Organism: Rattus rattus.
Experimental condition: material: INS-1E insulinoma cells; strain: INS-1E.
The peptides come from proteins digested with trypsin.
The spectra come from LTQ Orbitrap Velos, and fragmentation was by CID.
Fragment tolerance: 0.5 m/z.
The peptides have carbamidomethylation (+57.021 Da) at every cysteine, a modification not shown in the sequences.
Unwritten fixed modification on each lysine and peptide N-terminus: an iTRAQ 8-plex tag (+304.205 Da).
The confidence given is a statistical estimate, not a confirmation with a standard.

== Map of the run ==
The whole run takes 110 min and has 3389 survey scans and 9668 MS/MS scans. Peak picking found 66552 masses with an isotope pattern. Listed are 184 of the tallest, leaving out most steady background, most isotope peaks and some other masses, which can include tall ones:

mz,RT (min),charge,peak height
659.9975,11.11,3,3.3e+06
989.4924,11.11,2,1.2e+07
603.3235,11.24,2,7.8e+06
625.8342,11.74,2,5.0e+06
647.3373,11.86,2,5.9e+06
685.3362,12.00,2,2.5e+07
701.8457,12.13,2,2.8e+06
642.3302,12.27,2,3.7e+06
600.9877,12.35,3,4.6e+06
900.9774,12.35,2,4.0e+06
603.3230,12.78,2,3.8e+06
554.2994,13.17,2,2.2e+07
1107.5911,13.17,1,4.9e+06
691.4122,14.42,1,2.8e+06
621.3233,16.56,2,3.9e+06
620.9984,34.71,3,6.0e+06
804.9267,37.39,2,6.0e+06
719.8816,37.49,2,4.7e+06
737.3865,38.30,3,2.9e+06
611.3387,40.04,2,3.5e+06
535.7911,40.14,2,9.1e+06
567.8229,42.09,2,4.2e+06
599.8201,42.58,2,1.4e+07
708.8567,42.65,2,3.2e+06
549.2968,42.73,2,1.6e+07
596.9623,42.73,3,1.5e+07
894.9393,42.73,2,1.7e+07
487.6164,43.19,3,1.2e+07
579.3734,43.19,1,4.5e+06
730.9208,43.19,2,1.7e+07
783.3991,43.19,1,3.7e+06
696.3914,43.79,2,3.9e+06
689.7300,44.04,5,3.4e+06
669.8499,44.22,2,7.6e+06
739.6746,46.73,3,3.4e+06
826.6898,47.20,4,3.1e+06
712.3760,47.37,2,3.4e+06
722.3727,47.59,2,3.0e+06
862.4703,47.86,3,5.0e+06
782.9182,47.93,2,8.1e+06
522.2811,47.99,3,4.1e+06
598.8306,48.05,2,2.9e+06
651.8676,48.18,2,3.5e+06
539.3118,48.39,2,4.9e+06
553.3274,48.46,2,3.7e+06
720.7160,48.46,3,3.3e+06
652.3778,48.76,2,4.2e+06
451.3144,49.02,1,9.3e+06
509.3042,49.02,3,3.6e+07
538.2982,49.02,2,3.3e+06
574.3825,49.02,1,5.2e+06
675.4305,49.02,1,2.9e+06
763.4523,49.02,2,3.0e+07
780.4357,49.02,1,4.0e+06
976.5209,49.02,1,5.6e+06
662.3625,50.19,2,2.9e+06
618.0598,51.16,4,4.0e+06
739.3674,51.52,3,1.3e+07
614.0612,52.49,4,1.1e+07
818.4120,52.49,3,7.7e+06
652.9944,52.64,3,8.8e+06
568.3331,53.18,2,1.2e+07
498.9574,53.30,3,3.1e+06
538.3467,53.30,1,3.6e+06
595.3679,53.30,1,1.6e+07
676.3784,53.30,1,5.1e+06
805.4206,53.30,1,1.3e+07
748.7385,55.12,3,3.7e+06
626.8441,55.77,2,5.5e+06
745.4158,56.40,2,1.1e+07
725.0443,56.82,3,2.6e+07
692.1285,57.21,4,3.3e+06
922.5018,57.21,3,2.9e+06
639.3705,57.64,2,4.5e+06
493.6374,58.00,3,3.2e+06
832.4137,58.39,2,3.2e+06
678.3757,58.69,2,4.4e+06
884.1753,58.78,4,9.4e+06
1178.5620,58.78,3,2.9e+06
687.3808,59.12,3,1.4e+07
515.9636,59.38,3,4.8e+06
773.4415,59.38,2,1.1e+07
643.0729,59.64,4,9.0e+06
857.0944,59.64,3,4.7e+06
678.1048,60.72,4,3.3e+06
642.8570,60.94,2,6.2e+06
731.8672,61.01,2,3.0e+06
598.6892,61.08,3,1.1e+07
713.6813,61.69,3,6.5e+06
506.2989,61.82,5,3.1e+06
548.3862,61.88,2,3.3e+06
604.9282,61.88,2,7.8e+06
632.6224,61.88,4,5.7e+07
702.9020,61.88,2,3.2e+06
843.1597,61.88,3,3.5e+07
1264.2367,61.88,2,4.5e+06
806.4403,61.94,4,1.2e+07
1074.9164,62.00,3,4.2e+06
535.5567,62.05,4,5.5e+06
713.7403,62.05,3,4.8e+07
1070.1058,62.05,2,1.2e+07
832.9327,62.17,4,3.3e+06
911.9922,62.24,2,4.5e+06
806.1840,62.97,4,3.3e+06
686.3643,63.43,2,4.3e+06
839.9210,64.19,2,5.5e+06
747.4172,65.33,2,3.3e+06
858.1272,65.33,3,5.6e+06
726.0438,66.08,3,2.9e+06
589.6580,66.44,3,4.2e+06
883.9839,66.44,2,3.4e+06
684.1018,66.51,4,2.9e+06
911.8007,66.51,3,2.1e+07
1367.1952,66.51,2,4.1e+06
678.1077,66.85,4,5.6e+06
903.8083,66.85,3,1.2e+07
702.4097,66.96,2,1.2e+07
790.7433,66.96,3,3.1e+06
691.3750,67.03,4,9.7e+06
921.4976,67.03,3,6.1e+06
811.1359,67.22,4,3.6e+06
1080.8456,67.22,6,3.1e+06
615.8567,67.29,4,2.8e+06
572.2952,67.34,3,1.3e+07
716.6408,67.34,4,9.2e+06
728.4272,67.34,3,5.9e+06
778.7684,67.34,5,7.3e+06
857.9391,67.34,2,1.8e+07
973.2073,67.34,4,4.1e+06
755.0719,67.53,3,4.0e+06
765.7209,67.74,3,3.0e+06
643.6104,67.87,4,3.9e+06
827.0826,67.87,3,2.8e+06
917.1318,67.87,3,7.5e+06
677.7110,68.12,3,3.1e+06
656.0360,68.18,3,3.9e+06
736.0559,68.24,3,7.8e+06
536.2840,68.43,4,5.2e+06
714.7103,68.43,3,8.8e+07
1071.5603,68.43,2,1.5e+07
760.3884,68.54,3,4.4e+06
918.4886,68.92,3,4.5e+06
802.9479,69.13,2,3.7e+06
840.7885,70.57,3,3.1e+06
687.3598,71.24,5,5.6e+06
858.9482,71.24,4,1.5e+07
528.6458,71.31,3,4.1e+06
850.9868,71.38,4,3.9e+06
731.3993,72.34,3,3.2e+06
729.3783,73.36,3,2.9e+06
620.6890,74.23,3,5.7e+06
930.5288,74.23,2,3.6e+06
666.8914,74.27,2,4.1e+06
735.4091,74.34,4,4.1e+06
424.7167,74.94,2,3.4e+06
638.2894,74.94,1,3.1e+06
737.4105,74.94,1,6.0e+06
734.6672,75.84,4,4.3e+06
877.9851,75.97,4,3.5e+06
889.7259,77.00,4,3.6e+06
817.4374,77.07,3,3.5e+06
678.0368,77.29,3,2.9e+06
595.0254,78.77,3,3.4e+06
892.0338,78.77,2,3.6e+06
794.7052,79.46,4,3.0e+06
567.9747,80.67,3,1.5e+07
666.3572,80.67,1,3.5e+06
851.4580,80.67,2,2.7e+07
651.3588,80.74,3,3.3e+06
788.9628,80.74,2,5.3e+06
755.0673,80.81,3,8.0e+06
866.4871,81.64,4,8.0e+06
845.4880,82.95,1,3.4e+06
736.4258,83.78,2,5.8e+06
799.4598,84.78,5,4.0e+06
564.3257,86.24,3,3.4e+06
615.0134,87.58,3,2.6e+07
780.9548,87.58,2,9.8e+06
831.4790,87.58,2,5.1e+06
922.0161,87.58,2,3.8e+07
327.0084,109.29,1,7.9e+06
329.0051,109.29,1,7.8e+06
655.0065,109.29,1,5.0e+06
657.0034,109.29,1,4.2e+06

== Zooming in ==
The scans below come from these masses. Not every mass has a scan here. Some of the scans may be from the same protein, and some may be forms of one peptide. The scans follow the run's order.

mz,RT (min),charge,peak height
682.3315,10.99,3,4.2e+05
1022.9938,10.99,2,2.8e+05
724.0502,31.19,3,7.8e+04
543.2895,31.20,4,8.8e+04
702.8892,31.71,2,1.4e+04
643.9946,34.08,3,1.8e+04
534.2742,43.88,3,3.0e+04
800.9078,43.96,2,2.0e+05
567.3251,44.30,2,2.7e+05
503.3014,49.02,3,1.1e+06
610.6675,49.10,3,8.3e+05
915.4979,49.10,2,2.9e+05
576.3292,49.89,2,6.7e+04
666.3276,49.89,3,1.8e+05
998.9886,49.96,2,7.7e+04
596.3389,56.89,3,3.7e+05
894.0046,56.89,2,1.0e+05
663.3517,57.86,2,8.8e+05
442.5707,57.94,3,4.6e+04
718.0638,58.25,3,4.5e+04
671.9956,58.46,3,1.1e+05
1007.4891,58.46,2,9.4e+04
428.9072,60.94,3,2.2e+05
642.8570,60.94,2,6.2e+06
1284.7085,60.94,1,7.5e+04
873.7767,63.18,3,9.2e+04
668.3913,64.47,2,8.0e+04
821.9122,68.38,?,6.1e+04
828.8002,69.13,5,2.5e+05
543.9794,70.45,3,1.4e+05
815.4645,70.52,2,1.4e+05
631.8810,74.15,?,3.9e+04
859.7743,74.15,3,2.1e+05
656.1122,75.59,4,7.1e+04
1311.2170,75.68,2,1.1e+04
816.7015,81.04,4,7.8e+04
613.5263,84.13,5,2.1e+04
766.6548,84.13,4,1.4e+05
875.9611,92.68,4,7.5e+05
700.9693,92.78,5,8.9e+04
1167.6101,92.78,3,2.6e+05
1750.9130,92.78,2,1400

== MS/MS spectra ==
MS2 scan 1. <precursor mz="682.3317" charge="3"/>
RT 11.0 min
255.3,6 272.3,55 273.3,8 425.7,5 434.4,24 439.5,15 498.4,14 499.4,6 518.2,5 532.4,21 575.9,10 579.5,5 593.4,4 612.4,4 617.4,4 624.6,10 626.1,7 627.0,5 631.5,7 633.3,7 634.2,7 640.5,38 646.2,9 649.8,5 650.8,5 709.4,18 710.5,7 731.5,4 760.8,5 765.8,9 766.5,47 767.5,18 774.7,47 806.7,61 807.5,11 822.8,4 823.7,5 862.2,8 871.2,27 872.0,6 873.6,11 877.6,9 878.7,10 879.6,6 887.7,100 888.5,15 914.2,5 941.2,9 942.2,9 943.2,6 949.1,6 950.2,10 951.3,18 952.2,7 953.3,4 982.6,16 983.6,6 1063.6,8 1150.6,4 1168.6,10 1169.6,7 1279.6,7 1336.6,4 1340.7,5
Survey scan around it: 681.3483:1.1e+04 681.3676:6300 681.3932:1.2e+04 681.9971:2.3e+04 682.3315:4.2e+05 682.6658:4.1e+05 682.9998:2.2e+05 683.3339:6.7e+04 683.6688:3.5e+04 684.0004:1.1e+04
Proposed sequence: ESRAEGESEGPNPEPR
Estimated confidence: confident
Alternatives: n/a
Ion assignments: {"272.3": "y2 +PR", "498.4": "y4 +PE", "612.4": "y5 +N", "709.4": "y6 +P", "766.5": "y7 +G", "982.6": "y9 +SE", "1168.6": "y11 +GE", "806.7": "y15(2+)", "434.4": "b1 +E", "877.6": "b5", "1063.6": "b7 +GE", "532.4": "b7(2+)", "1150.6": "b8 +S", "640.5": "b9(2+) +E", "1336.6": "b10 +G", "774.7": "b12(2+) +PN", "887.7": "b14(2+) +PE", "731.5": "b4-NH3", "631.5": "b9-H2O(2+)", "878.7": "b14-H2O(2+)", "439.5": "b5(2+) or y8-H2O(2+)", "575.9": "b8(2+) or y11-H2O(2+)", "499.4": "y4 isotope", "710.5": "y6 isotope", "767.5": "y7 isotope", "983.6": "y9 isotope", "1169.6": "y11 isotope"}

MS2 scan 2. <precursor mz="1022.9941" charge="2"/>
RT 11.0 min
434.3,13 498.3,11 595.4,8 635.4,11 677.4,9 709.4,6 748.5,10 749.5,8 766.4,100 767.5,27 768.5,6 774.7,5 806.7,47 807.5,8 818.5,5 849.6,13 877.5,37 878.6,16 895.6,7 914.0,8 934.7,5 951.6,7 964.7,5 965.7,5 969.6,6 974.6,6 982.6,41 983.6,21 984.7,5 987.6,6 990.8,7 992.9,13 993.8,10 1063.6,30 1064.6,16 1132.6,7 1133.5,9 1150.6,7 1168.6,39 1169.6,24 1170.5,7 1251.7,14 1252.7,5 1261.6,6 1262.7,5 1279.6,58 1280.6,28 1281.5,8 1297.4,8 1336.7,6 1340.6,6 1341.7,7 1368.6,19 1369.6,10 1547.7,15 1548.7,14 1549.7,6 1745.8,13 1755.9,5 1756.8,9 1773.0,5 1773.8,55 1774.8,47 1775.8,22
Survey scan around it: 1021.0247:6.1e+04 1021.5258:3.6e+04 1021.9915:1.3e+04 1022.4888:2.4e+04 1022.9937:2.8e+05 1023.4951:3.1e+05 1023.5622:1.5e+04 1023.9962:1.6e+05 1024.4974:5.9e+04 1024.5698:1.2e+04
The same neutral mass as scan 1, at another charge and at about the same time. Shared peaks include scan 1's b8, b10, y4, y6, y7, y9, y11 and y15(2+).
Proposed sequence: ESRAEGESEGPNPEPR
Estimated confidence: confident
Alternatives: n/a
Ion assignments: {"498.3": "y4", "709.4": "y6 +PN", "766.4": "y7 +G", "982.6": "y9 +SE", "1168.6": "y11 +GE", "1297.4": "y12 +E", "1368.6": "y13 +A", "806.7": "y15(2+) +SR", "434.3": "b1 +E", "677.4": "b3 +SR", "748.5": "b4 +A", "877.5": "b5 +E", "934.7": "b6 +G", "1063.6": "b7 +E", "1150.6": "b8 +S", "1279.6": "b9 +E", "1336.7": "b10 +G", "1547.7": "b12 +PN", "1773.8": "b14 +PE", "595.4": "y5-NH3", "1132.6": "b8-H2O", "1133.5": "b8-NH3", "1261.6": "b9-H2O", "1755.9": "b14-H2O", "1756.8": "b14-NH3", "849.6": "a5", "1251.7": "a9", "767.5": "y7 isotope", "878.6": "b5 isotope", "983.6": "y9 isotope", "1064.6": "b7 isotope", "1169.6": "y11 isotope", "1369.6": "y13 isotope", "1548.7": "b12 isotope", "1774.8": "b14 isotope"}

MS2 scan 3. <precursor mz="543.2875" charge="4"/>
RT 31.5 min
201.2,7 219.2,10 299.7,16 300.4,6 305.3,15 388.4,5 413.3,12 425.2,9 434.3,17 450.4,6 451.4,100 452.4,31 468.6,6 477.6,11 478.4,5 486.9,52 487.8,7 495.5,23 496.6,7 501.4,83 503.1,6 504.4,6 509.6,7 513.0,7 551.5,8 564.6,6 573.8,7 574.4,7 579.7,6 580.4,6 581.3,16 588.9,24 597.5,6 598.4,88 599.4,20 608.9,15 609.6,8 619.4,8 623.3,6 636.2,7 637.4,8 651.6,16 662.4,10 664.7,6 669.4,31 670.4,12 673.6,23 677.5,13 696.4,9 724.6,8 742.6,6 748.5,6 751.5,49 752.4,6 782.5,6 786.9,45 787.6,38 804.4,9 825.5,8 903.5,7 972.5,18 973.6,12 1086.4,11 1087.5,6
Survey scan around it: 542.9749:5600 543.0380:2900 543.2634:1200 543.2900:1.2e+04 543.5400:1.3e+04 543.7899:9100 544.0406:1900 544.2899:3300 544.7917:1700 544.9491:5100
Proposed sequence: EM[+15.9949]DEEDKAFK
Estimated confidence: fairly confident
Alternatives: n/a
Ion assignments: {"451.4": "y1 +K", "598.4": "y2 +F", "299.7": "y2(2+)", "669.4": "y3 +A", "551.5": "y4(2+) +K", "608.9": "y5(2+) +D", "673.6": "y6(2+) +E", "581.3": "b2 +EM[+15.9949]", "696.4": "b3 +D", "825.5": "b4 +E", "413.3": "b4(2+)", "477.6": "b5(2+) +E", "751.5": "b7(2+) +DK", "786.9": "b8(2+) +A", "580.4": "y2-H2O", "434.3": "b1 or y1-NH3", "452.4": "y1 isotope", "599.4": "y2 isotope", "670.4": "y3 isotope"}

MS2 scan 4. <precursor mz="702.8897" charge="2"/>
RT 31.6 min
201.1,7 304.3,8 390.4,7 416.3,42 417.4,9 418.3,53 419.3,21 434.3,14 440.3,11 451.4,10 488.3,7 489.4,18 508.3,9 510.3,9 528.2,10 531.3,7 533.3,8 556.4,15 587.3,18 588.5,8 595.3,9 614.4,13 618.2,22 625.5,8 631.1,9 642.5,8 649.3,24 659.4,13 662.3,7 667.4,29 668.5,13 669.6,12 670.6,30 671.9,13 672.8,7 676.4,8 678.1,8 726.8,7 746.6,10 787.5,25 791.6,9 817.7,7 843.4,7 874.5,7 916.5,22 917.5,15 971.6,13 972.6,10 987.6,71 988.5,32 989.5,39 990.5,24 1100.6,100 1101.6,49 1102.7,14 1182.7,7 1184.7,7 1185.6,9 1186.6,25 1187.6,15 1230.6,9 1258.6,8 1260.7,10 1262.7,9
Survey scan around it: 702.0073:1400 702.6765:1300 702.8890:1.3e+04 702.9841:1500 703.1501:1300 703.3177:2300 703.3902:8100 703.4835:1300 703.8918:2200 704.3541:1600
Proposed sequence: LAEQQDLQR
Estimated confidence: confident
Alternatives: n/a
Ion assignments: {"416.3": "y3 +LQR", "531.3": "y4 +D", "659.4": "y5 +Q", "787.5": "y6 +Q", "916.5": "y7 +E", "987.6": "y8 +A", "418.3": "b1 +L", "489.4": "b2 +A", "746.6": "b4 +EQ", "874.5": "b5 +Q", "989.5": "b6 +D", "1102.7": "b7 +L", "1230.6": "b8 +Q", "971.6": "b6-H2O", "390.4": "a1", "417.4": "y3 isotope", "419.3": "b1 isotope", "917.5": "y7 isotope", "972.6": "b6-H2O isotope", "988.5": "y8 isotope", "990.5": "b6 isotope"}

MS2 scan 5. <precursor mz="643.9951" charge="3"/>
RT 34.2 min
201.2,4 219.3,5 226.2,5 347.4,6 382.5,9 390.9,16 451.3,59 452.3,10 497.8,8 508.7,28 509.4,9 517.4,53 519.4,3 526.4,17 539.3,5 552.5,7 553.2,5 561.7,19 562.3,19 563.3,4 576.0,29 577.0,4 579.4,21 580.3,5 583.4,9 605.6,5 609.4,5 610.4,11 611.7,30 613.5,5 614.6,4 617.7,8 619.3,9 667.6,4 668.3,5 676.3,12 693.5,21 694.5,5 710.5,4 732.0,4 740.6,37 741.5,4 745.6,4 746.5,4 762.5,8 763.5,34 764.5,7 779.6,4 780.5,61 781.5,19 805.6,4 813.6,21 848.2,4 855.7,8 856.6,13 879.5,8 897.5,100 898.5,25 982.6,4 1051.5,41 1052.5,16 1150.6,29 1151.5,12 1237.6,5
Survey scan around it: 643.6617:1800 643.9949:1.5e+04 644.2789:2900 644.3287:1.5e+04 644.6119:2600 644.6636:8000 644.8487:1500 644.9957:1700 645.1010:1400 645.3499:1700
Proposed sequence: unassigned

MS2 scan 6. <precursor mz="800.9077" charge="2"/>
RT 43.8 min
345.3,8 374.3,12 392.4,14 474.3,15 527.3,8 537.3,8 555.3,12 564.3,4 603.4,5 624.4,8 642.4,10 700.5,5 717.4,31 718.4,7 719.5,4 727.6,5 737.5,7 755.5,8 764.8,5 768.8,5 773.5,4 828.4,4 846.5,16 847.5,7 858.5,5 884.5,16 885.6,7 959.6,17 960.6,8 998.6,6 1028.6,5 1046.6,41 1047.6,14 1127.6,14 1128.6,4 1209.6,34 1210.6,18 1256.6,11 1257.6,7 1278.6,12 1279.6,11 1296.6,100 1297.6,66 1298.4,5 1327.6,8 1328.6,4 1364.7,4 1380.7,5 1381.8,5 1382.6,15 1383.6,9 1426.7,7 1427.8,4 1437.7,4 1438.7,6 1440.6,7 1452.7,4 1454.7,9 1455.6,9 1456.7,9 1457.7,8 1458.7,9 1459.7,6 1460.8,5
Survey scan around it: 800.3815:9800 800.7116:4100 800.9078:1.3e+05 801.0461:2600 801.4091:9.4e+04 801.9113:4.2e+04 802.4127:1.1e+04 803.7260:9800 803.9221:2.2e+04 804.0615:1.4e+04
Proposed sequence: SYSLENEEAVR
Estimated confidence: confident
Alternatives: n/a
Ion assignments: {"345.3": "y3 +AVR", "474.3": "y4 +E", "603.4": "y5 +E", "717.4": "y6 +N", "846.5": "y7 +E", "959.6": "y8 +L", "1046.6": "y9 +S", "1209.6": "y10 +Y", "392.4": "b1 +S", "555.3": "b2 +Y", "642.4": "b3 +S", "755.5": "b4 +L", "884.5": "b5 +E", "998.6": "b6 +N", "1127.6": "b7 +E", "1256.6": "b8 +E", "1327.6": "b9 +A", "1426.7": "b10 +V", "700.5": "y6-NH3", "828.4": "y7-H2O", "1028.6": "y9-H2O", "537.3": "b2-H2O", "624.4": "b3-H2O", "737.5": "b4-H2O", "527.3": "a2", "727.6": "a4", "718.4": "y6 isotope", "847.5": "y7 isotope", "885.6": "b5 isotope", "960.6": "y8 isotope", "1047.6": "y9 isotope", "1128.6": "b7 isotope", "1210.6": "y10 isotope", "1257.6": "b8 isotope", "1328.6": "b9 isotope", "1427.8": "b10 isotope"}

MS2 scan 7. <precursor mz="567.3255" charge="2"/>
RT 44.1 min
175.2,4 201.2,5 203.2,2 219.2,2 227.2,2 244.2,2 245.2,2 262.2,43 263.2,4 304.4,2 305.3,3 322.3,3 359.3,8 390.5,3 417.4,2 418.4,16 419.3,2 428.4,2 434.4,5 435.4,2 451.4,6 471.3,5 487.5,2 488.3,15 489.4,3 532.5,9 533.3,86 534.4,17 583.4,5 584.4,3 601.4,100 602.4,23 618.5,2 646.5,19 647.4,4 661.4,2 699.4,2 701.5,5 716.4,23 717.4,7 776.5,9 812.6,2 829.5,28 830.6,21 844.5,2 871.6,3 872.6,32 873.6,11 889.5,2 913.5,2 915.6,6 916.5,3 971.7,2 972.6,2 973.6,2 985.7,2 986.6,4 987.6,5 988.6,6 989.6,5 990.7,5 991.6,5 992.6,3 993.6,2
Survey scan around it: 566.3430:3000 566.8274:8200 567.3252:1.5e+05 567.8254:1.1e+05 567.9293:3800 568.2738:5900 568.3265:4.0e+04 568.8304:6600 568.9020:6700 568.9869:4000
Proposed sequence: LDIPESR
Estimated confidence: tentative
Alternatives: LDLPESR (doubtful)
Ion assignments, taking the likeliest candidate: {"175.2": "y1 +R", "262.2": "y2 +S", "488.3": "y4 +PE", "601.4": "y5 +I", "716.4": "y6 +D", "418.4": "b1 +L", "533.3": "b2 +D", "646.5": "b3 +I", "872.6": "b5 +PE", "244.2": "y2-H2O", "471.3": "y4-NH3", "583.4": "y5-H2O", "699.4": "y6-NH3", "390.5": "a1", "618.5": "a3", "844.5": "a5", "419.3": "b1 isotope", "489.4": "y4 isotope", "534.4": "b2 isotope", "602.4": "y5 isotope", "647.4": "b3 isotope", "717.4": "y6 isotope", "873.6": "b5 isotope"}

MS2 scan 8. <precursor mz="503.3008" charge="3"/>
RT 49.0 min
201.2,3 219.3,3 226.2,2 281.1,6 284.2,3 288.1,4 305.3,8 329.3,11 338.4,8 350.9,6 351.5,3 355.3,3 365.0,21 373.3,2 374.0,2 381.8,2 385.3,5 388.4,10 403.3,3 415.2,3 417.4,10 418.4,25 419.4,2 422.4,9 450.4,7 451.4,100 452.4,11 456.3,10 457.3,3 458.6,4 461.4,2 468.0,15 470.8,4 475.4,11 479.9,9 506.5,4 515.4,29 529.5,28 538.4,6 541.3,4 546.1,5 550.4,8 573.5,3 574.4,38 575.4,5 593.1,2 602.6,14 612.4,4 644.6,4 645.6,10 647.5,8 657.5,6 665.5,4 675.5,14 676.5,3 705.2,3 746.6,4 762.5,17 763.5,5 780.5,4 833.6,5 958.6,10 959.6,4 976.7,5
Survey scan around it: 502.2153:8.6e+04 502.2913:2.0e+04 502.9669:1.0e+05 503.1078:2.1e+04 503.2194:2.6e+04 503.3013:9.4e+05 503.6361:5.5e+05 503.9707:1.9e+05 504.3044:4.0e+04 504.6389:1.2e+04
Proposed sequence: LGVTAD[-18.0106]DVK
Estimated confidence: leaning
Alternatives: LGVTADD[-18.0106]VK (doubtful)
Ion assignments, taking the likeliest candidate: {"451.4": "y1 +K", "226.2": "y1(2+)", "550.4": "y2 +V", "665.5": "y3 +D", "762.5": "y4 +D[-18.0106]", "381.8": "y4(2+)", "833.6": "y5 +A", "417.4": "y5(2+)", "468.0": "y6(2+) +T", "418.4": "b1 +L", "475.4": "b2 +G", "574.4": "b3 +V", "675.5": "b4 +T", "338.4": "b4(2+)", "746.6": "b5 +A", "422.4": "b6(2+) +D[-18.0106]", "958.6": "b7 +D", "479.9": "b7(2+)", "529.5": "b8(2+) +V", "657.5": "b4-H2O", "329.3": "b4-H2O(2+)", "365.0": "b5-H2O(2+)", "419.4": "b1 isotope", "452.4": "y1 isotope", "575.4": "b3 isotope", "676.5": "b4 isotope", "763.5": "y4 isotope", "959.6": "b7 isotope"}

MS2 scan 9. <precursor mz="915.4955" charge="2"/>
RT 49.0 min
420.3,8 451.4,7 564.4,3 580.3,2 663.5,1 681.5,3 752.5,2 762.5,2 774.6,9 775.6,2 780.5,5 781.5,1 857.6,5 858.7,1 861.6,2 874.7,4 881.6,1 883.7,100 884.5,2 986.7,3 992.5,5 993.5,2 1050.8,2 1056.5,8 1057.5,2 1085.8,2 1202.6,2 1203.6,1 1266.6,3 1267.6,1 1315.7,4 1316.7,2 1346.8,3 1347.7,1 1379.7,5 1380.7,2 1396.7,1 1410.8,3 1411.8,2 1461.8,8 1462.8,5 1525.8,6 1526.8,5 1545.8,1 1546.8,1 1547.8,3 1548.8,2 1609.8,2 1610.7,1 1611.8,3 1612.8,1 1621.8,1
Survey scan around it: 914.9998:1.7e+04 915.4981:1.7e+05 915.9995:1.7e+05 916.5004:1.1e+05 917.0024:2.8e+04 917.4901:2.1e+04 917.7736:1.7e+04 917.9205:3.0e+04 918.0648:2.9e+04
Proposed sequence: DCTVEM[+15.9949]PILK
Estimated confidence: confident
Alternatives: n/a
Ion assignments: {"451.4": "y1 +K", "564.4": "y2 +L", "774.6": "y4 +PI", "1410.8": "y9", "420.3": "b1 +D", "580.3": "b2 +C", "681.5": "b3 +T", "780.5": "b4 +V", "1056.5": "b6 +EM[+15.9949]", "1266.6": "b8 +PI", "1379.7": "b9 +L", "762.5": "b4-H2O", "775.6": "y4 isotope", "781.5": "b4 isotope", "1057.5": "b6 isotope", "1267.6": "b8 isotope", "1380.7": "b9 isotope", "1411.8": "y9 isotope"}

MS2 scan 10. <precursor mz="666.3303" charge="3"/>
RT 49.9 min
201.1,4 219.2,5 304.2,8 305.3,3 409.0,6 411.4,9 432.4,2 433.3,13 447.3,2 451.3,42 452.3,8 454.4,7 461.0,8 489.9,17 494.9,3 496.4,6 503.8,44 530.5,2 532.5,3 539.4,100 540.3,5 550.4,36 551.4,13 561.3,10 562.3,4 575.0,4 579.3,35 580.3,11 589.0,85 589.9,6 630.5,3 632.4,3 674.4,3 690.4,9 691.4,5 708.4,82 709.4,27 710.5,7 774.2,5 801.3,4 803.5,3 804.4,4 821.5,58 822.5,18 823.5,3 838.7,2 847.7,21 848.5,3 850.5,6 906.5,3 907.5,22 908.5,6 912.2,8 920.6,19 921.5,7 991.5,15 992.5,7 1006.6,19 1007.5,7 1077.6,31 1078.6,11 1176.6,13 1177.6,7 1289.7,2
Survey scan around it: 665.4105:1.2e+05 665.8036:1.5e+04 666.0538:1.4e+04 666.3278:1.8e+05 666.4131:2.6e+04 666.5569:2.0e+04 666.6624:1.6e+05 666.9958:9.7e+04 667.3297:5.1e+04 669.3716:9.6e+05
Proposed sequence: QQECGVAVLEQM[+15.9949]ER
Estimated confidence: confident
Alternatives: n/a
Ion assignments: {"304.2": "y2 +ER", "451.3": "y3 +M[+15.9949]", "579.3": "y4 +Q", "708.4": "y5 +E", "821.5": "y6 +L", "411.4": "y6(2+)", "920.6": "y7 +V", "461.0": "y7(2+)", "991.5": "y8 +A", "496.4": "y8(2+)", "433.3": "b1 +Q", "690.4": "b3 +QE", "850.5": "b4 +C", "907.5": "b5 +G", "1006.6": "b6 +V", "503.8": "b6(2+)", "1077.6": "b7 +A", "539.4": "b7(2+)", "1176.6": "b8 +V", "589.0": "b8(2+)", "847.7": "b12(2+)", "912.2": "b13(2+) +E", "803.5": "y6-H2O", "804.4": "y6-NH3", "561.3": "b2 or y4-H2O", "452.3": "y3 isotope", "580.3": "y4 isotope", "709.4": "y5 isotope", "822.5": "y6 isotope", "908.5": "b5 isotope", "921.5": "y7 isotope", "992.5": "y8 isotope", "1007.5": "b6 isotope", "1078.6": "b7 isotope", "1177.6": "b8 isotope"}

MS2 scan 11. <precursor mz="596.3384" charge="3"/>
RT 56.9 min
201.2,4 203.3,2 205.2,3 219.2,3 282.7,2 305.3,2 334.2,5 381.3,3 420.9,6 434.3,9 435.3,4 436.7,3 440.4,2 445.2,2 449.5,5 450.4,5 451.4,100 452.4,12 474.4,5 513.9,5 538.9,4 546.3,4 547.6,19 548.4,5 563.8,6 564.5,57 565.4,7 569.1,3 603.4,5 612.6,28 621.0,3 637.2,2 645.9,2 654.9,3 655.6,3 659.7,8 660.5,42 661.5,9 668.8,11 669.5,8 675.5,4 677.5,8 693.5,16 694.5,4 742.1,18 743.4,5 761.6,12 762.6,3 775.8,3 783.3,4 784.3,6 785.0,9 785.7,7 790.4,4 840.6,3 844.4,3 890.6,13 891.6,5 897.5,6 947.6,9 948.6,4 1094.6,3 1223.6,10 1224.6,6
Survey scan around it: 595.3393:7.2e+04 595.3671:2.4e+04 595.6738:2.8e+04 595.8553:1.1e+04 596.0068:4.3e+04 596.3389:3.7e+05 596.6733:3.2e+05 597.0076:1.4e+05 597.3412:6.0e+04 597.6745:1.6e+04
Proposed sequence: ELITEGM[+15.9949]EIK
Estimated confidence: confident
Alternatives: n/a
Ion assignments: {"451.4": "y1 +K", "564.5": "y2 +I", "693.5": "y3 +E", "840.6": "y4 +M[+15.9949]", "420.9": "y4(2+)", "897.5": "y5 +G", "449.5": "y5(2+)", "513.9": "y6(2+) +E", "621.0": "y8(2+) +IT", "677.5": "y9(2+) +L", "434.3": "b1 +E", "660.5": "b3 +LI", "761.6": "b4 +T", "890.6": "b5 +E", "947.6": "b6 +G", "474.4": "b6(2+)", "1094.6": "b7 +M[+15.9949]", "1223.6": "b8 +E", "612.6": "b8(2+)", "675.5": "y3-H2O", "538.9": "b7-H2O(2+)", "452.4": "y1 isotope", "565.4": "y2 isotope", "661.5": "b3 isotope", "694.5": "y3 isotope", "762.6": "b4 isotope", "891.6": "b5 isotope", "948.6": "b6 isotope", "1224.6": "b8 isotope"}

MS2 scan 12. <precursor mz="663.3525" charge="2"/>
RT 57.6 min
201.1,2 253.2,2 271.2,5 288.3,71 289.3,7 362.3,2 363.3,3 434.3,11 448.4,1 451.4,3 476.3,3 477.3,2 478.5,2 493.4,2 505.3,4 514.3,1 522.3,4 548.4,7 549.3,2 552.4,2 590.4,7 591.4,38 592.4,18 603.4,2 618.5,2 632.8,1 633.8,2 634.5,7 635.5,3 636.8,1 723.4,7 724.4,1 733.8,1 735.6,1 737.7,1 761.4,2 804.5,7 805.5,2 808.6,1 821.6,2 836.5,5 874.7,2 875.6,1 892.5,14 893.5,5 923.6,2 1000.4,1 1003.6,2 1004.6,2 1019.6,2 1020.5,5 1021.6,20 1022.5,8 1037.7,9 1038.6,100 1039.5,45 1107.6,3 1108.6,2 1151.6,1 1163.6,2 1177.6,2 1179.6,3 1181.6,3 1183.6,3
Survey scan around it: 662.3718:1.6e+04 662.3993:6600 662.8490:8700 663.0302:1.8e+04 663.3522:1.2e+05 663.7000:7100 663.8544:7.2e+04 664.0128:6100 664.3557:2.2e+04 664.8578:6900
Proposed sequence: EAW[+31.9898]ISDIR
Estimated confidence: fairly confident
Alternatives: n/a
Ion assignments: {"288.3": "y2 +IR", "892.5": "y7", "434.3": "b1 +E", "505.3": "b2 +A", "723.4": "b3 +W[+31.9898]", "836.5": "b4 +I", "923.6": "b5 +S", "1038.6": "b6 +D", "1151.6": "b7 +I", "271.2": "y2-NH3", "804.5": "y6-NH3", "1020.5": "b6-H2O", "1021.6": "b6-NH3", "724.4": "b3 isotope", "805.5": "y6-NH3 isotope", "893.5": "y7 isotope", "1022.5": "b6-NH3 isotope", "1039.5": "b6 isotope"}

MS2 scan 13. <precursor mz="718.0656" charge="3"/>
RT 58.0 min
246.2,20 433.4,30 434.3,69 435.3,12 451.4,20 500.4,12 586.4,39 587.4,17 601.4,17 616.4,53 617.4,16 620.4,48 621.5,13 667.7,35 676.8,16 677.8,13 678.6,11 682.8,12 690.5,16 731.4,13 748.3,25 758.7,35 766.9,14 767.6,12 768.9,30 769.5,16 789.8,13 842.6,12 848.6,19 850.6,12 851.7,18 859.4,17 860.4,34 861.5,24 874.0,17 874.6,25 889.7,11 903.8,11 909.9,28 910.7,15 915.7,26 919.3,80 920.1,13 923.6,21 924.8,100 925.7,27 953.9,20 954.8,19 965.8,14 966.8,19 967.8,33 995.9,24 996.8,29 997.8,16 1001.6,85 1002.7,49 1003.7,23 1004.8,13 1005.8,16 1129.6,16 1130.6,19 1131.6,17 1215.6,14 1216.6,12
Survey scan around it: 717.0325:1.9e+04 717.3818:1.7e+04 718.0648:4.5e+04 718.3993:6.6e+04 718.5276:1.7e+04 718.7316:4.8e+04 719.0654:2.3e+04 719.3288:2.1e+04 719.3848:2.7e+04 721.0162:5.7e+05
Proposed sequence: EADQLKQDLQEAR
Estimated confidence: confident
Alternatives: n/a
Ion assignments: {"246.2": "y2 +AR", "616.4": "y5 +LQE", "731.4": "y6 +D", "859.4": "y7 +Q", "766.9": "y10(2+) +QLK", "860.4": "y12(2+) +AD", "434.3": "b1 +E", "620.4": "b3 +AD", "768.9": "b8(2+)", "889.7": "b10(2+) +LQ", "435.3": "b1 isotope", "617.4": "y5 isotope", "621.5": "b3 isotope"}

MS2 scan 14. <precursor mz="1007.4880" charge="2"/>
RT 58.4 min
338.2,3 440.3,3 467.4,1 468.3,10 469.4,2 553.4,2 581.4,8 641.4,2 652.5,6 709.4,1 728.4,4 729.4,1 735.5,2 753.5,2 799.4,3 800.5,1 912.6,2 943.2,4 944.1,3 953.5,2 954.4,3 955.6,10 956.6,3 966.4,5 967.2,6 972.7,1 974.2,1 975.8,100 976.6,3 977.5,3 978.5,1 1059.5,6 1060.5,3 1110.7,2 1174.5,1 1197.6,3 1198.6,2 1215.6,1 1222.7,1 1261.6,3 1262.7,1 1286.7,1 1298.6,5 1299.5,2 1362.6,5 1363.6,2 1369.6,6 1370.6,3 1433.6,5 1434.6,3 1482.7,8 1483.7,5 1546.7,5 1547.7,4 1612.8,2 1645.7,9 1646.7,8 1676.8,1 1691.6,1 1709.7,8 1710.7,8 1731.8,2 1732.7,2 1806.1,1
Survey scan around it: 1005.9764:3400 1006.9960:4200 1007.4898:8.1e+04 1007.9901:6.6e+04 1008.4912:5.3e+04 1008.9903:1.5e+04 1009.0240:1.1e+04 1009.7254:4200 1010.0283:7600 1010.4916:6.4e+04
Proposed sequence: YLATSDM[+15.9949]LASSSEYR
Estimated confidence: confident
Alternatives: n/a
Ion assignments: {"338.2": "y2 +YR", "728.4": "y6", "799.4": "y7 +A", "1059.5": "y9 +M[+15.9949]L", "1261.6": "y11 +SD", "1362.6": "y12 +T", "1433.6": "y13 +A", "1546.7": "y14 +L", "468.3": "b1 +Y", "581.4": "b2 +L", "652.5": "b3 +A", "955.6": "b6 +TSD", "1215.6": "b8 +M[+15.9949]L", "1286.7": "b9 +A", "1676.8": "b13", "735.5": "b4-H2O", "1197.6": "b8-H2O", "440.3": "a1", "553.4": "a2", "469.4": "b1 isotope", "729.4": "y6 isotope", "800.5": "y7 isotope", "956.6": "b6 isotope", "1060.5": "y9 isotope", "1198.6": "b8-H2O isotope", "1262.7": "y11 isotope", "1363.6": "y12 isotope", "1434.6": "y13 isotope"}

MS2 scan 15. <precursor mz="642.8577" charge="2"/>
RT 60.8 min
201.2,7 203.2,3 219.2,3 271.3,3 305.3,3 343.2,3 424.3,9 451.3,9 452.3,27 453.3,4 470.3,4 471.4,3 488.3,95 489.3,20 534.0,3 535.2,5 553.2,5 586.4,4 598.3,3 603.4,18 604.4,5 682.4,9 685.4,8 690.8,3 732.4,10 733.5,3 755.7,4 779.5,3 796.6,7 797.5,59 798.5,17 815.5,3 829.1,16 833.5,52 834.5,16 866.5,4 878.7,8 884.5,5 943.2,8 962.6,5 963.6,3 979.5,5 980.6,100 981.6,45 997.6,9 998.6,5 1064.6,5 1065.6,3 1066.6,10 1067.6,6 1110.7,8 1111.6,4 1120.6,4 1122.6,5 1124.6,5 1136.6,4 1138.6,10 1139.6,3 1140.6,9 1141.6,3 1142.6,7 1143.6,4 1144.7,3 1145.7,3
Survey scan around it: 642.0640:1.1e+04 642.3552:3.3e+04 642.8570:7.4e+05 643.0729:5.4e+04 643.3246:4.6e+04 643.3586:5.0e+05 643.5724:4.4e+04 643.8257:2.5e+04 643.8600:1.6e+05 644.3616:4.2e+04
Proposed sequence: FTEDSLLR
Estimated confidence: confident
Alternatives: n/a
Ion assignments: {"488.3": "y4", "603.4": "y5 +D", "732.4": "y6 +E", "833.5": "y7 +T", "452.3": "b1 +F", "553.2": "b2 +T", "682.4": "b3 +E", "797.5": "b4 +D", "884.5": "b5 +S", "997.6": "b6 +L", "1110.7": "b7 +L", "271.3": "y2-NH3", "470.3": "y4-H2O", "586.4": "y5-NH3", "815.5": "y7-H2O", "779.5": "b4-H2O", "866.5": "b5-H2O", "979.5": "b6-H2O", "424.3": "a1", "453.3": "b1 isotope", "489.3": "y4 isotope", "604.4": "y5 isotope", "733.5": "y6 isotope", "798.5": "b4 isotope", "834.5": "y7 isotope", "998.6": "b6 isotope", "1111.6": "b7 isotope"}

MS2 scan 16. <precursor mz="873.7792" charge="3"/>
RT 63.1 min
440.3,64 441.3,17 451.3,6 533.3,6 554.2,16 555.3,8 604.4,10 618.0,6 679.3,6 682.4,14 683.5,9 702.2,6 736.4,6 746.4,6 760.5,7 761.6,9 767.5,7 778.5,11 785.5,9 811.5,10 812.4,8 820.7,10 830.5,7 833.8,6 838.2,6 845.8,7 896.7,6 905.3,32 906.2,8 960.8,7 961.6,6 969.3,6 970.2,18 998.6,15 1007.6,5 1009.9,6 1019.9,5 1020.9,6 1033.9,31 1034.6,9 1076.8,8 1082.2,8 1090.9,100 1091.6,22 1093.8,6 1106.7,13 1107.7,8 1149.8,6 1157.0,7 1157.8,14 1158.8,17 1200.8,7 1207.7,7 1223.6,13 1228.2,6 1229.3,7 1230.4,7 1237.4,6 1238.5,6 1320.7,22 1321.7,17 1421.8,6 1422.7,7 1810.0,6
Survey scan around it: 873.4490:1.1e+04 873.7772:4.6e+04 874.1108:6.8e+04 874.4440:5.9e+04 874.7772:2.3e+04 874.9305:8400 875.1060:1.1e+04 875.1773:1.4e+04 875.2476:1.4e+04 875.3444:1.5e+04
Proposed sequence: TCLVGGDVTLTCQVEGANPPAR
Estimated confidence: confident
Alternatives: n/a
Ion assignments: {"440.3": "y4", "554.2": "y5 +N", "682.4": "y7 +GA", "811.5": "y8 +E", "778.5": "b4", "1007.6": "b7 +GGD", "1106.7": "b8 +V", "1207.7": "b9 +T", "604.4": "b9(2+)", "1320.7": "b10 +L", "1421.8": "b11 +T", "905.3": "b14(2+) +CQV", "1033.9": "b17(2+) +EGA", "1090.9": "b18(2+) +N", "760.5": "b4-H2O", "441.3": "y4 isotope", "555.3": "y5 isotope", "1321.7": "b10 isotope"}

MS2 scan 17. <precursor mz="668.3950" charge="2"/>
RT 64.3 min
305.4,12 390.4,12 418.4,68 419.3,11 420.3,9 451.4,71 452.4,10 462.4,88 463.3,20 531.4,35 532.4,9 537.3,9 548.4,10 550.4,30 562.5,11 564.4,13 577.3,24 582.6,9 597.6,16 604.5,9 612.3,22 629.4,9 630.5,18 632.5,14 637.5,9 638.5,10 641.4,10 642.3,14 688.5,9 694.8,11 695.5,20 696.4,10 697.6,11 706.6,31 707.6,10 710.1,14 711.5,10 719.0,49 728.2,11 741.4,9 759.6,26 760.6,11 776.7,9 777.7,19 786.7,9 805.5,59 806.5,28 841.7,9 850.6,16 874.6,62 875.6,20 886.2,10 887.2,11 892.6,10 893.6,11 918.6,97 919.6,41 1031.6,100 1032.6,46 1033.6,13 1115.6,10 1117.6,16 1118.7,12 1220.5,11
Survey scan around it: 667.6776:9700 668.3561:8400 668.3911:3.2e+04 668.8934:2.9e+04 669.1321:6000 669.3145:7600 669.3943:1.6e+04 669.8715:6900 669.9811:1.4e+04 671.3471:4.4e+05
Proposed sequence: LIVEN[+0.9840]LSSR
Estimated confidence: fairly confident
Alternatives: n/a
Ion assignments: {"462.4": "y4", "577.3": "y5 +N[+0.9840]", "706.6": "y6 +E", "805.5": "y7 +V", "918.6": "y8 +I", "418.4": "b1 +L", "531.4": "b2 +I", "630.5": "b3 +V", "759.6": "b4 +E", "874.6": "b5 +N[+0.9840]", "390.4": "a1", "419.3": "b1 isotope", "463.3": "y4 isotope", "532.4": "b2 isotope", "707.6": "y6 isotope", "760.6": "b4 isotope", "806.5": "y7 isotope", "875.6": "b5 isotope", "919.6": "y8 isotope"}

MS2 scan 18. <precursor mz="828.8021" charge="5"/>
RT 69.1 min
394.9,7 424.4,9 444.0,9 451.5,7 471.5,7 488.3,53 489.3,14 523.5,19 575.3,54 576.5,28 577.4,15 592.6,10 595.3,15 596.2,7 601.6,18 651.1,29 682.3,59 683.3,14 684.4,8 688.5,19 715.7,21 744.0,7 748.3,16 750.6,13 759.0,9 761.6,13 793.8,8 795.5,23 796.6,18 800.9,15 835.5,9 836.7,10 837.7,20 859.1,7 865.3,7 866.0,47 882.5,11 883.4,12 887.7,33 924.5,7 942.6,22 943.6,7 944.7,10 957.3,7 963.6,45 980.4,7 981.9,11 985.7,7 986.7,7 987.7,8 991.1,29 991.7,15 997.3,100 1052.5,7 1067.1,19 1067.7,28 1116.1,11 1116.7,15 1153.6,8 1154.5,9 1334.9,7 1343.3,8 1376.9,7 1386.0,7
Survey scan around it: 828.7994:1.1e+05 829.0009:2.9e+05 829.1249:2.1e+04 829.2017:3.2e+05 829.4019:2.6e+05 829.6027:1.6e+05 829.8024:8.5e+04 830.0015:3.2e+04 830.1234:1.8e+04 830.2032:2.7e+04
Proposed sequence: HAQFVVSQVESYDDAKDDDETPIFLSP[+15.9949]CM[+15.9949]R
Estimated confidence: leaning
Alternatives: n/a
Ion assignments: {"595.3": "y4", "682.3": "y5 +S", "795.5": "y6 +L", "942.6": "y7 +F", "1052.5": "y24(3+)", "394.9": "b4(2+)", "887.7": "b5 +V", "986.7": "b6 +V", "601.6": "b8(2+) +SQ", "651.1": "b9(2+) +V", "715.7": "b10(2+) +E", "759.0": "b11(2+) +S", "991.1": "b15(2+)", "963.6": "b20(3+)", "1067.1": "b23(3+) +TPI", "924.5": "y7-H2O", "1116.1": "y16(2+) or b24(3+)", "596.2": "y4 isotope", "683.3": "y5 isotope", "943.6": "y7 isotope"}

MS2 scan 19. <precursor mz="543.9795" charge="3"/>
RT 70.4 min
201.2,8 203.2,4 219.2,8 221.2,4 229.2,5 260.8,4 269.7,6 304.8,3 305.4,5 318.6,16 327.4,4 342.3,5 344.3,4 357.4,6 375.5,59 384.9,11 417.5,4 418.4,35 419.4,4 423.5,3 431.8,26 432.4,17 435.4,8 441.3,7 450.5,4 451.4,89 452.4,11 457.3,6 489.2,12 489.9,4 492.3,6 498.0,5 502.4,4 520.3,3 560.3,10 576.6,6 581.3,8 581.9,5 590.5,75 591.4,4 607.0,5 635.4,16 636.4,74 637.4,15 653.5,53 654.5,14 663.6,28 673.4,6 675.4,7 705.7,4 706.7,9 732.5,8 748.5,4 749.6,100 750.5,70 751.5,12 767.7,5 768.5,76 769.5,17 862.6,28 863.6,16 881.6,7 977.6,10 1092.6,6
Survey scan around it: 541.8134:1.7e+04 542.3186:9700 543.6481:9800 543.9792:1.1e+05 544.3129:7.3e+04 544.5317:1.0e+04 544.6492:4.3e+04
Proposed sequence: LW[+31.9898]LLDDSK
Estimated confidence: fairly confident
Alternatives: n/a
Ion assignments: {"451.4": "y1 +K", "653.5": "y3 +DS", "327.4": "y3(2+)", "768.5": "y4 +D", "384.9": "y4(2+)", "881.6": "y5 +L", "441.3": "y5(2+)", "498.0": "y6(2+) +L", "607.0": "y7(2+) +W[+31.9898]", "418.4": "b1 +L", "636.4": "b2 +W[+31.9898]", "749.6": "b3 +L", "375.5": "b3(2+)", "862.6": "b4 +L", "431.8": "b4(2+)", "977.6": "b5 +D", "1092.6": "b6 +D", "590.5": "b7(2+) +S", "520.3": "y2-H2O", "635.4": "y3-H2O", "732.5": "b3-NH3", "419.4": "b1 isotope", "452.4": "y1 isotope", "637.4": "b2 isotope", "654.5": "y3 isotope", "769.5": "y4 isotope", "863.6": "b4 isotope"}

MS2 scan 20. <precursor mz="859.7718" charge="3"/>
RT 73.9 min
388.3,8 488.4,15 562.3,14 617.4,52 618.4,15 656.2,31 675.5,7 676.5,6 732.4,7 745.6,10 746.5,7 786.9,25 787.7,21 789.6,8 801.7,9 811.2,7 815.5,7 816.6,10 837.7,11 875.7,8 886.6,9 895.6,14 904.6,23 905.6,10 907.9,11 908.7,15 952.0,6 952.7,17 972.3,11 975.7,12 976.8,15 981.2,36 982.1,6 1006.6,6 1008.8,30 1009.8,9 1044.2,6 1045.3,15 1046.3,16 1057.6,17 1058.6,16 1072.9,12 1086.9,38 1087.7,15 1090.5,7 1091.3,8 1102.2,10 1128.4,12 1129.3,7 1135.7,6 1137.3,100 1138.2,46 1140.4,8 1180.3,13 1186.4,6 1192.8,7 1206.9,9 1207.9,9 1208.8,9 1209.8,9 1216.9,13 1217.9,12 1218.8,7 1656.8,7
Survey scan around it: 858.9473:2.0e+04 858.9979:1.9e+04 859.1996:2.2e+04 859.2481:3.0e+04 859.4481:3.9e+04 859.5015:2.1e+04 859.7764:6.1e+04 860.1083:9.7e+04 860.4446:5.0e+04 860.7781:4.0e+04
Proposed sequence: TGVLNDAYESATRYDELVTR
Estimated confidence: confident
Alternatives: n/a
Ion assignments: {"488.4": "y4", "617.4": "y5 +E", "732.4": "y6 +D", "656.2": "y11(2+)", "837.7": "y14(2+) +AYE", "952.0": "y16(2+) +ND", "1008.8": "y17(2+) +L", "1086.9": "y19(2+) +GV", "562.3": "b3 +TGV", "675.5": "b4 +L", "789.6": "b5 +N", "904.6": "b6 +D", "975.7": "b7 +A", "981.2": "b15(2+)", "1045.3": "b16(2+) +E", "1102.2": "b17(2+) +L", "1135.7": "y9-NH3", "1656.8": "y14-NH3", "886.6": "b6-H2O or y15-NH3(2+)", "618.4": "y5 isotope", "905.6": "b6 isotope"}

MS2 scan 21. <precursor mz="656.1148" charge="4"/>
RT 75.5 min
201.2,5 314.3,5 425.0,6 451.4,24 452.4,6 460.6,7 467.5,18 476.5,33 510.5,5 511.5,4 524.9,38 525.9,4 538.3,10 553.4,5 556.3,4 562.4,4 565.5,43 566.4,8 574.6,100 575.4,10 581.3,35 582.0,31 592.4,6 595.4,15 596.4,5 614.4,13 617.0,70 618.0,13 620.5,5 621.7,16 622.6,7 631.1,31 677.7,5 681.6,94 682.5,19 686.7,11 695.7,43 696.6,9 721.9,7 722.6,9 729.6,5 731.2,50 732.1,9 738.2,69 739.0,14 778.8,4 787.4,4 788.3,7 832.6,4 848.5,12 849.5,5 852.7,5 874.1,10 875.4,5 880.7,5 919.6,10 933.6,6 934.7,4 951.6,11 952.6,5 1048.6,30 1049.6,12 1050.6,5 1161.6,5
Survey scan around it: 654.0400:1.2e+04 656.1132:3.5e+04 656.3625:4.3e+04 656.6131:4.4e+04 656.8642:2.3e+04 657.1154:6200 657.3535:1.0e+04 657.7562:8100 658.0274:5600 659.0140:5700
Proposed sequence: GM[+15.9949]EPLAELAELPVPSATGSK
Estimated confidence: confident
Alternatives: n/a
Ion assignments: {"451.4": "y1 +K", "538.3": "y2 +S", "595.4": "y3 +G", "951.6": "y7", "476.5": "y7(2+)", "574.6": "y9(2+) +PV", "631.1": "y10(2+) +L", "695.7": "y11(2+) +E", "731.2": "y12(2+) +A", "787.4": "y13(2+) +L", "848.5": "b5", "919.6": "b6 +A", "1048.6": "b7 +E", "1161.6": "b8 +L", "617.0": "b9(2+) +A", "681.6": "b10(2+) +E", "738.2": "b11(2+) +L", "933.6": "y7-H2O", "452.4": "y1 isotope", "596.4": "y3 isotope", "849.5": "b5 isotope", "934.7": "y7-H2O isotope", "952.6": "y7 isotope", "1049.6": "b7 isotope"}

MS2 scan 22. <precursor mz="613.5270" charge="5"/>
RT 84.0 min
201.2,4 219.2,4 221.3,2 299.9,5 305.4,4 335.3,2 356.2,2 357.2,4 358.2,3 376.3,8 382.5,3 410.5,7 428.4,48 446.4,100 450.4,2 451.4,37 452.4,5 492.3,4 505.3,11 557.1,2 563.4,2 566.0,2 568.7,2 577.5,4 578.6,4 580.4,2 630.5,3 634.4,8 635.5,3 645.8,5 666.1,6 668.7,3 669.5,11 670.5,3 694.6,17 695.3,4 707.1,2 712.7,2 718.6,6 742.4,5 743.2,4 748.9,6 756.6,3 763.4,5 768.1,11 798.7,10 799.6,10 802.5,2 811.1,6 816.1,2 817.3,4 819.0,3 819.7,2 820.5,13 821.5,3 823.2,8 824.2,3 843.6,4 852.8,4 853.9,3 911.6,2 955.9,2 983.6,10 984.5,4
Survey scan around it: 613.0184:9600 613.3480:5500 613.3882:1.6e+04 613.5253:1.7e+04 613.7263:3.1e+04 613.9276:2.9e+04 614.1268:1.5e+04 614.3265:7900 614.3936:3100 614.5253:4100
Proposed sequence: AEEEGYFEAFKNELEAFK
Estimated confidence: confident
Alternatives: n/a
Ion assignments: {"451.4": "y1 +K", "669.5": "y3 +AF", "798.7": "y4 +E", "911.6": "y5 +L", "694.6": "y12(3+)", "768.1": "y14(3+) +GY", "376.3": "b1 +A", "505.3": "b2 +E", "634.4": "b3 +E", "763.4": "b4 +E", "820.5": "b5 +G", "983.6": "b6 +Y", "580.4": "y2-H2O", "452.4": "y1 isotope", "635.5": "b3 isotope", "670.5": "y3 isotope", "821.5": "b5 isotope", "984.5": "b6 isotope"}

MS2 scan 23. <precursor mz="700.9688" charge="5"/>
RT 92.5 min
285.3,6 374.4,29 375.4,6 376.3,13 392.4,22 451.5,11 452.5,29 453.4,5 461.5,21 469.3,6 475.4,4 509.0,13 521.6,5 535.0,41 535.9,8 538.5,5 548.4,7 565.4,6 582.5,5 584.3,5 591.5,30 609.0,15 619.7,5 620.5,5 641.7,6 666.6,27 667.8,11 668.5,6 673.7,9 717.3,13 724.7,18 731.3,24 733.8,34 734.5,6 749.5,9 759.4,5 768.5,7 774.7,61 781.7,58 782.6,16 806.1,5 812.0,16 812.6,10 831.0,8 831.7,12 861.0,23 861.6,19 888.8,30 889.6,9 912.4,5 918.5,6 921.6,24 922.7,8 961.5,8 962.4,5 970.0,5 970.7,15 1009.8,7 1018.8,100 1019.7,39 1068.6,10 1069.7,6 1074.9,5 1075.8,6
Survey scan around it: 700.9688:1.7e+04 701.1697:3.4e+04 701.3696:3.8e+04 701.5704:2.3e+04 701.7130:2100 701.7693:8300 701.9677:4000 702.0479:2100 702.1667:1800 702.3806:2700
Proposed sequence: SPPYTAFLGNLPYDVTEDSIKDFFR
Estimated confidence: confident
Alternatives: n/a
Ion assignments: {"469.3": "y3 +FFR", "584.3": "y4 +D", "509.0": "y5(2+) +K", "565.4": "y6(2+) +I", "609.0": "y7(2+) +S", "666.6": "y8(2+) +D", "831.0": "y11(2+) +VTE", "888.8": "y12(2+) +D", "970.0": "y13(2+) +Y", "1018.8": "y14(2+) +P", "717.3": "y15(3+) +L", "812.0": "y18(3+) +LGN", "861.0": "y19(3+) +F", "392.4": "b1 +S", "749.5": "b4 +PPY", "921.6": "b6 +TA", "1068.6": "b7 +F", "535.0": "b7(2+)", "591.5": "b8(2+) +L", "970.7": "b15(2+)", "461.5": "b6(2+) or a2", "731.3": "b4-H2O or y9(2+)", "781.7": "b12(2+) or y10(2+)", "922.7": "b6 isotope", "1069.7": "b7 isotope"}

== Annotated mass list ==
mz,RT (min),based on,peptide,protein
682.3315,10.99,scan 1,ESRAEGESEGPNPEPR,Srsf4
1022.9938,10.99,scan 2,ESRAEGESEGPNPEPR,Srsf4
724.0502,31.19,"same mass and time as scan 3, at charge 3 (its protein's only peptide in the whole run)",EM[+15.9949]DEEDKAFK,Coiled-coil domain-containing protein 72 (A0A8I5ZV41) (rests on one peptide)
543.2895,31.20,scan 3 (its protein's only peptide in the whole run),EM[+15.9949]DEEDKAFK,Coiled-coil domain-containing protein 72 (A0A8I5ZV41) (rests on one peptide)
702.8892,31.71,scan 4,LAEQQDLQR,Syne2
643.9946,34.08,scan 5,unknown,-
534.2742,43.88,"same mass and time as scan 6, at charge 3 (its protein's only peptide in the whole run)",SYSLENEEAVR,Klhl11 (rests on one peptide)
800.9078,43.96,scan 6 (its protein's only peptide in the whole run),SYSLENEEAVR,Klhl11 (rests on one peptide)
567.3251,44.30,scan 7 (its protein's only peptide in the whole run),LDIPESR (I or L uncertain),Plxnb2 (rests on one peptide)
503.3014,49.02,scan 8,LGVTAD[-18.0106]DVK (site uncertain),Mdh1
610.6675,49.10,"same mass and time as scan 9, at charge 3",DCTVEM[+15.9949]PILK,Ctbp1 (or a close relative)
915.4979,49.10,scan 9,DCTVEM[+15.9949]PILK,Ctbp1 (or a close relative)
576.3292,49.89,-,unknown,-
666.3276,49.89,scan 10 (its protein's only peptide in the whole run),QQECGVAVLEQM[+15.9949]ER,Ecsit (rests on one peptide)
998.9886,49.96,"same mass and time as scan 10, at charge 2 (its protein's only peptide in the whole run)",QQECGVAVLEQM[+15.9949]ER,Ecsit (rests on one peptide)
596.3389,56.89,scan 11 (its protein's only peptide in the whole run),ELITEGM[+15.9949]EIK,Stk3 (rests on one peptide)
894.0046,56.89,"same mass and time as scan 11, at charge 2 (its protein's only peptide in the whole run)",ELITEGM[+15.9949]EIK,Stk3 (rests on one peptide)
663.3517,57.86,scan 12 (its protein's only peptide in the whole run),EAW[+31.9898]ISDIR,Coro7 (rests on one peptide)
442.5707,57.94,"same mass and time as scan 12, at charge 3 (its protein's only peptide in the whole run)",EAW[+31.9898]ISDIR,Coro7 (rests on one peptide)
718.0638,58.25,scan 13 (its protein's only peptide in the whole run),EADQLKQDLQEAR,Nf2 (rests on one peptide)
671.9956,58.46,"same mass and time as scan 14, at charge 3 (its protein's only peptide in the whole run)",YLATSDM[+15.9949]LASSSEYR,Ermp1 (rests on one peptide)
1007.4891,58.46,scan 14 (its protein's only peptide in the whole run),YLATSDM[+15.9949]LASSSEYR,Ermp1 (rests on one peptide)
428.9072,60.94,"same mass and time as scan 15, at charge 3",FTEDSLLR,Dnmt1
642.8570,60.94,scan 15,FTEDSLLR,Dnmt1
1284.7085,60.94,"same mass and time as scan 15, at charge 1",FTEDSLLR,Dnmt1
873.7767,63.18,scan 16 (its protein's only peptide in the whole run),TCLVGGDVTLTCQVEGANPPAR,Vsig10 (rests on one peptide)
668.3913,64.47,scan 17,LIVEN[+0.9840]LSSR,Srsf4 (or a close relative)
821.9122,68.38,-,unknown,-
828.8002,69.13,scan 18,HAQFVVSQVESYDDAKDDDETPIFLSP[+15.9949]CM[+15.9949]R (uncertain),"Dnmt1, if the peptide is right"
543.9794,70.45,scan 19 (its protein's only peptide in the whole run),LW[+31.9898]LLDDSK,Nck1 (rests on one peptide)
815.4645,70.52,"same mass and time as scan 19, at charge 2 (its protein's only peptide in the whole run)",LW[+31.9898]LLDDSK,Nck1 (rests on one peptide)
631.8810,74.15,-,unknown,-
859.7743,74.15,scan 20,TGVLNDAYESATRYDELVTR,Syne2
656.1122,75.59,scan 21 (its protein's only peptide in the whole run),GM[+15.9949]EPLAELAELPVPSATGSK,Polr1g (rests on one peptide)
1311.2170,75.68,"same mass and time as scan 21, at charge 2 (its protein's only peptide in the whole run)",GM[+15.9949]EPLAELAELPVPSATGSK,Polr1g (rests on one peptide)
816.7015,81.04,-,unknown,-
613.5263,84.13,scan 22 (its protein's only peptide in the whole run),AEEEGYFEAFKNELEAFK,Cdc37l1 (rests on one peptide)
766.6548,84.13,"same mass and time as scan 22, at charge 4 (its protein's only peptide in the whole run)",AEEEGYFEAFKNELEAFK,Cdc37l1 (rests on one peptide)
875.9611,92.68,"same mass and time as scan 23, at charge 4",SPPYTAFLGNLPYDVTEDSIKDFFR,Eif4b
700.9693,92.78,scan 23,SPPYTAFLGNLPYDVTEDSIKDFFR,Eif4b
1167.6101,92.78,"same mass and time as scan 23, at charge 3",SPPYTAFLGNLPYDVTEDSIKDFFR,Eif4b
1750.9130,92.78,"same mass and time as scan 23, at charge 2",SPPYTAFLGNLPYDVTEDSIKDFFR,Eif4b

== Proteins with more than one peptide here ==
- Scans 1, 2 and 17: 2 peptides of Serine and arginine rich splicing factor 4 (Srsf4, G3V798, Rattus norvegicus). These scans cover residues 106-114 and 420-435 of its 488 residues. 1 of the peptides could also come from a close relative.
- Scans 4 and 20: 2 peptides of Nesprin-2 (Syne2, A0A8I5ZNW6, Rattus norvegicus). These scans cover residues 3252-3271 and 6061-6069 of its 6900 residues.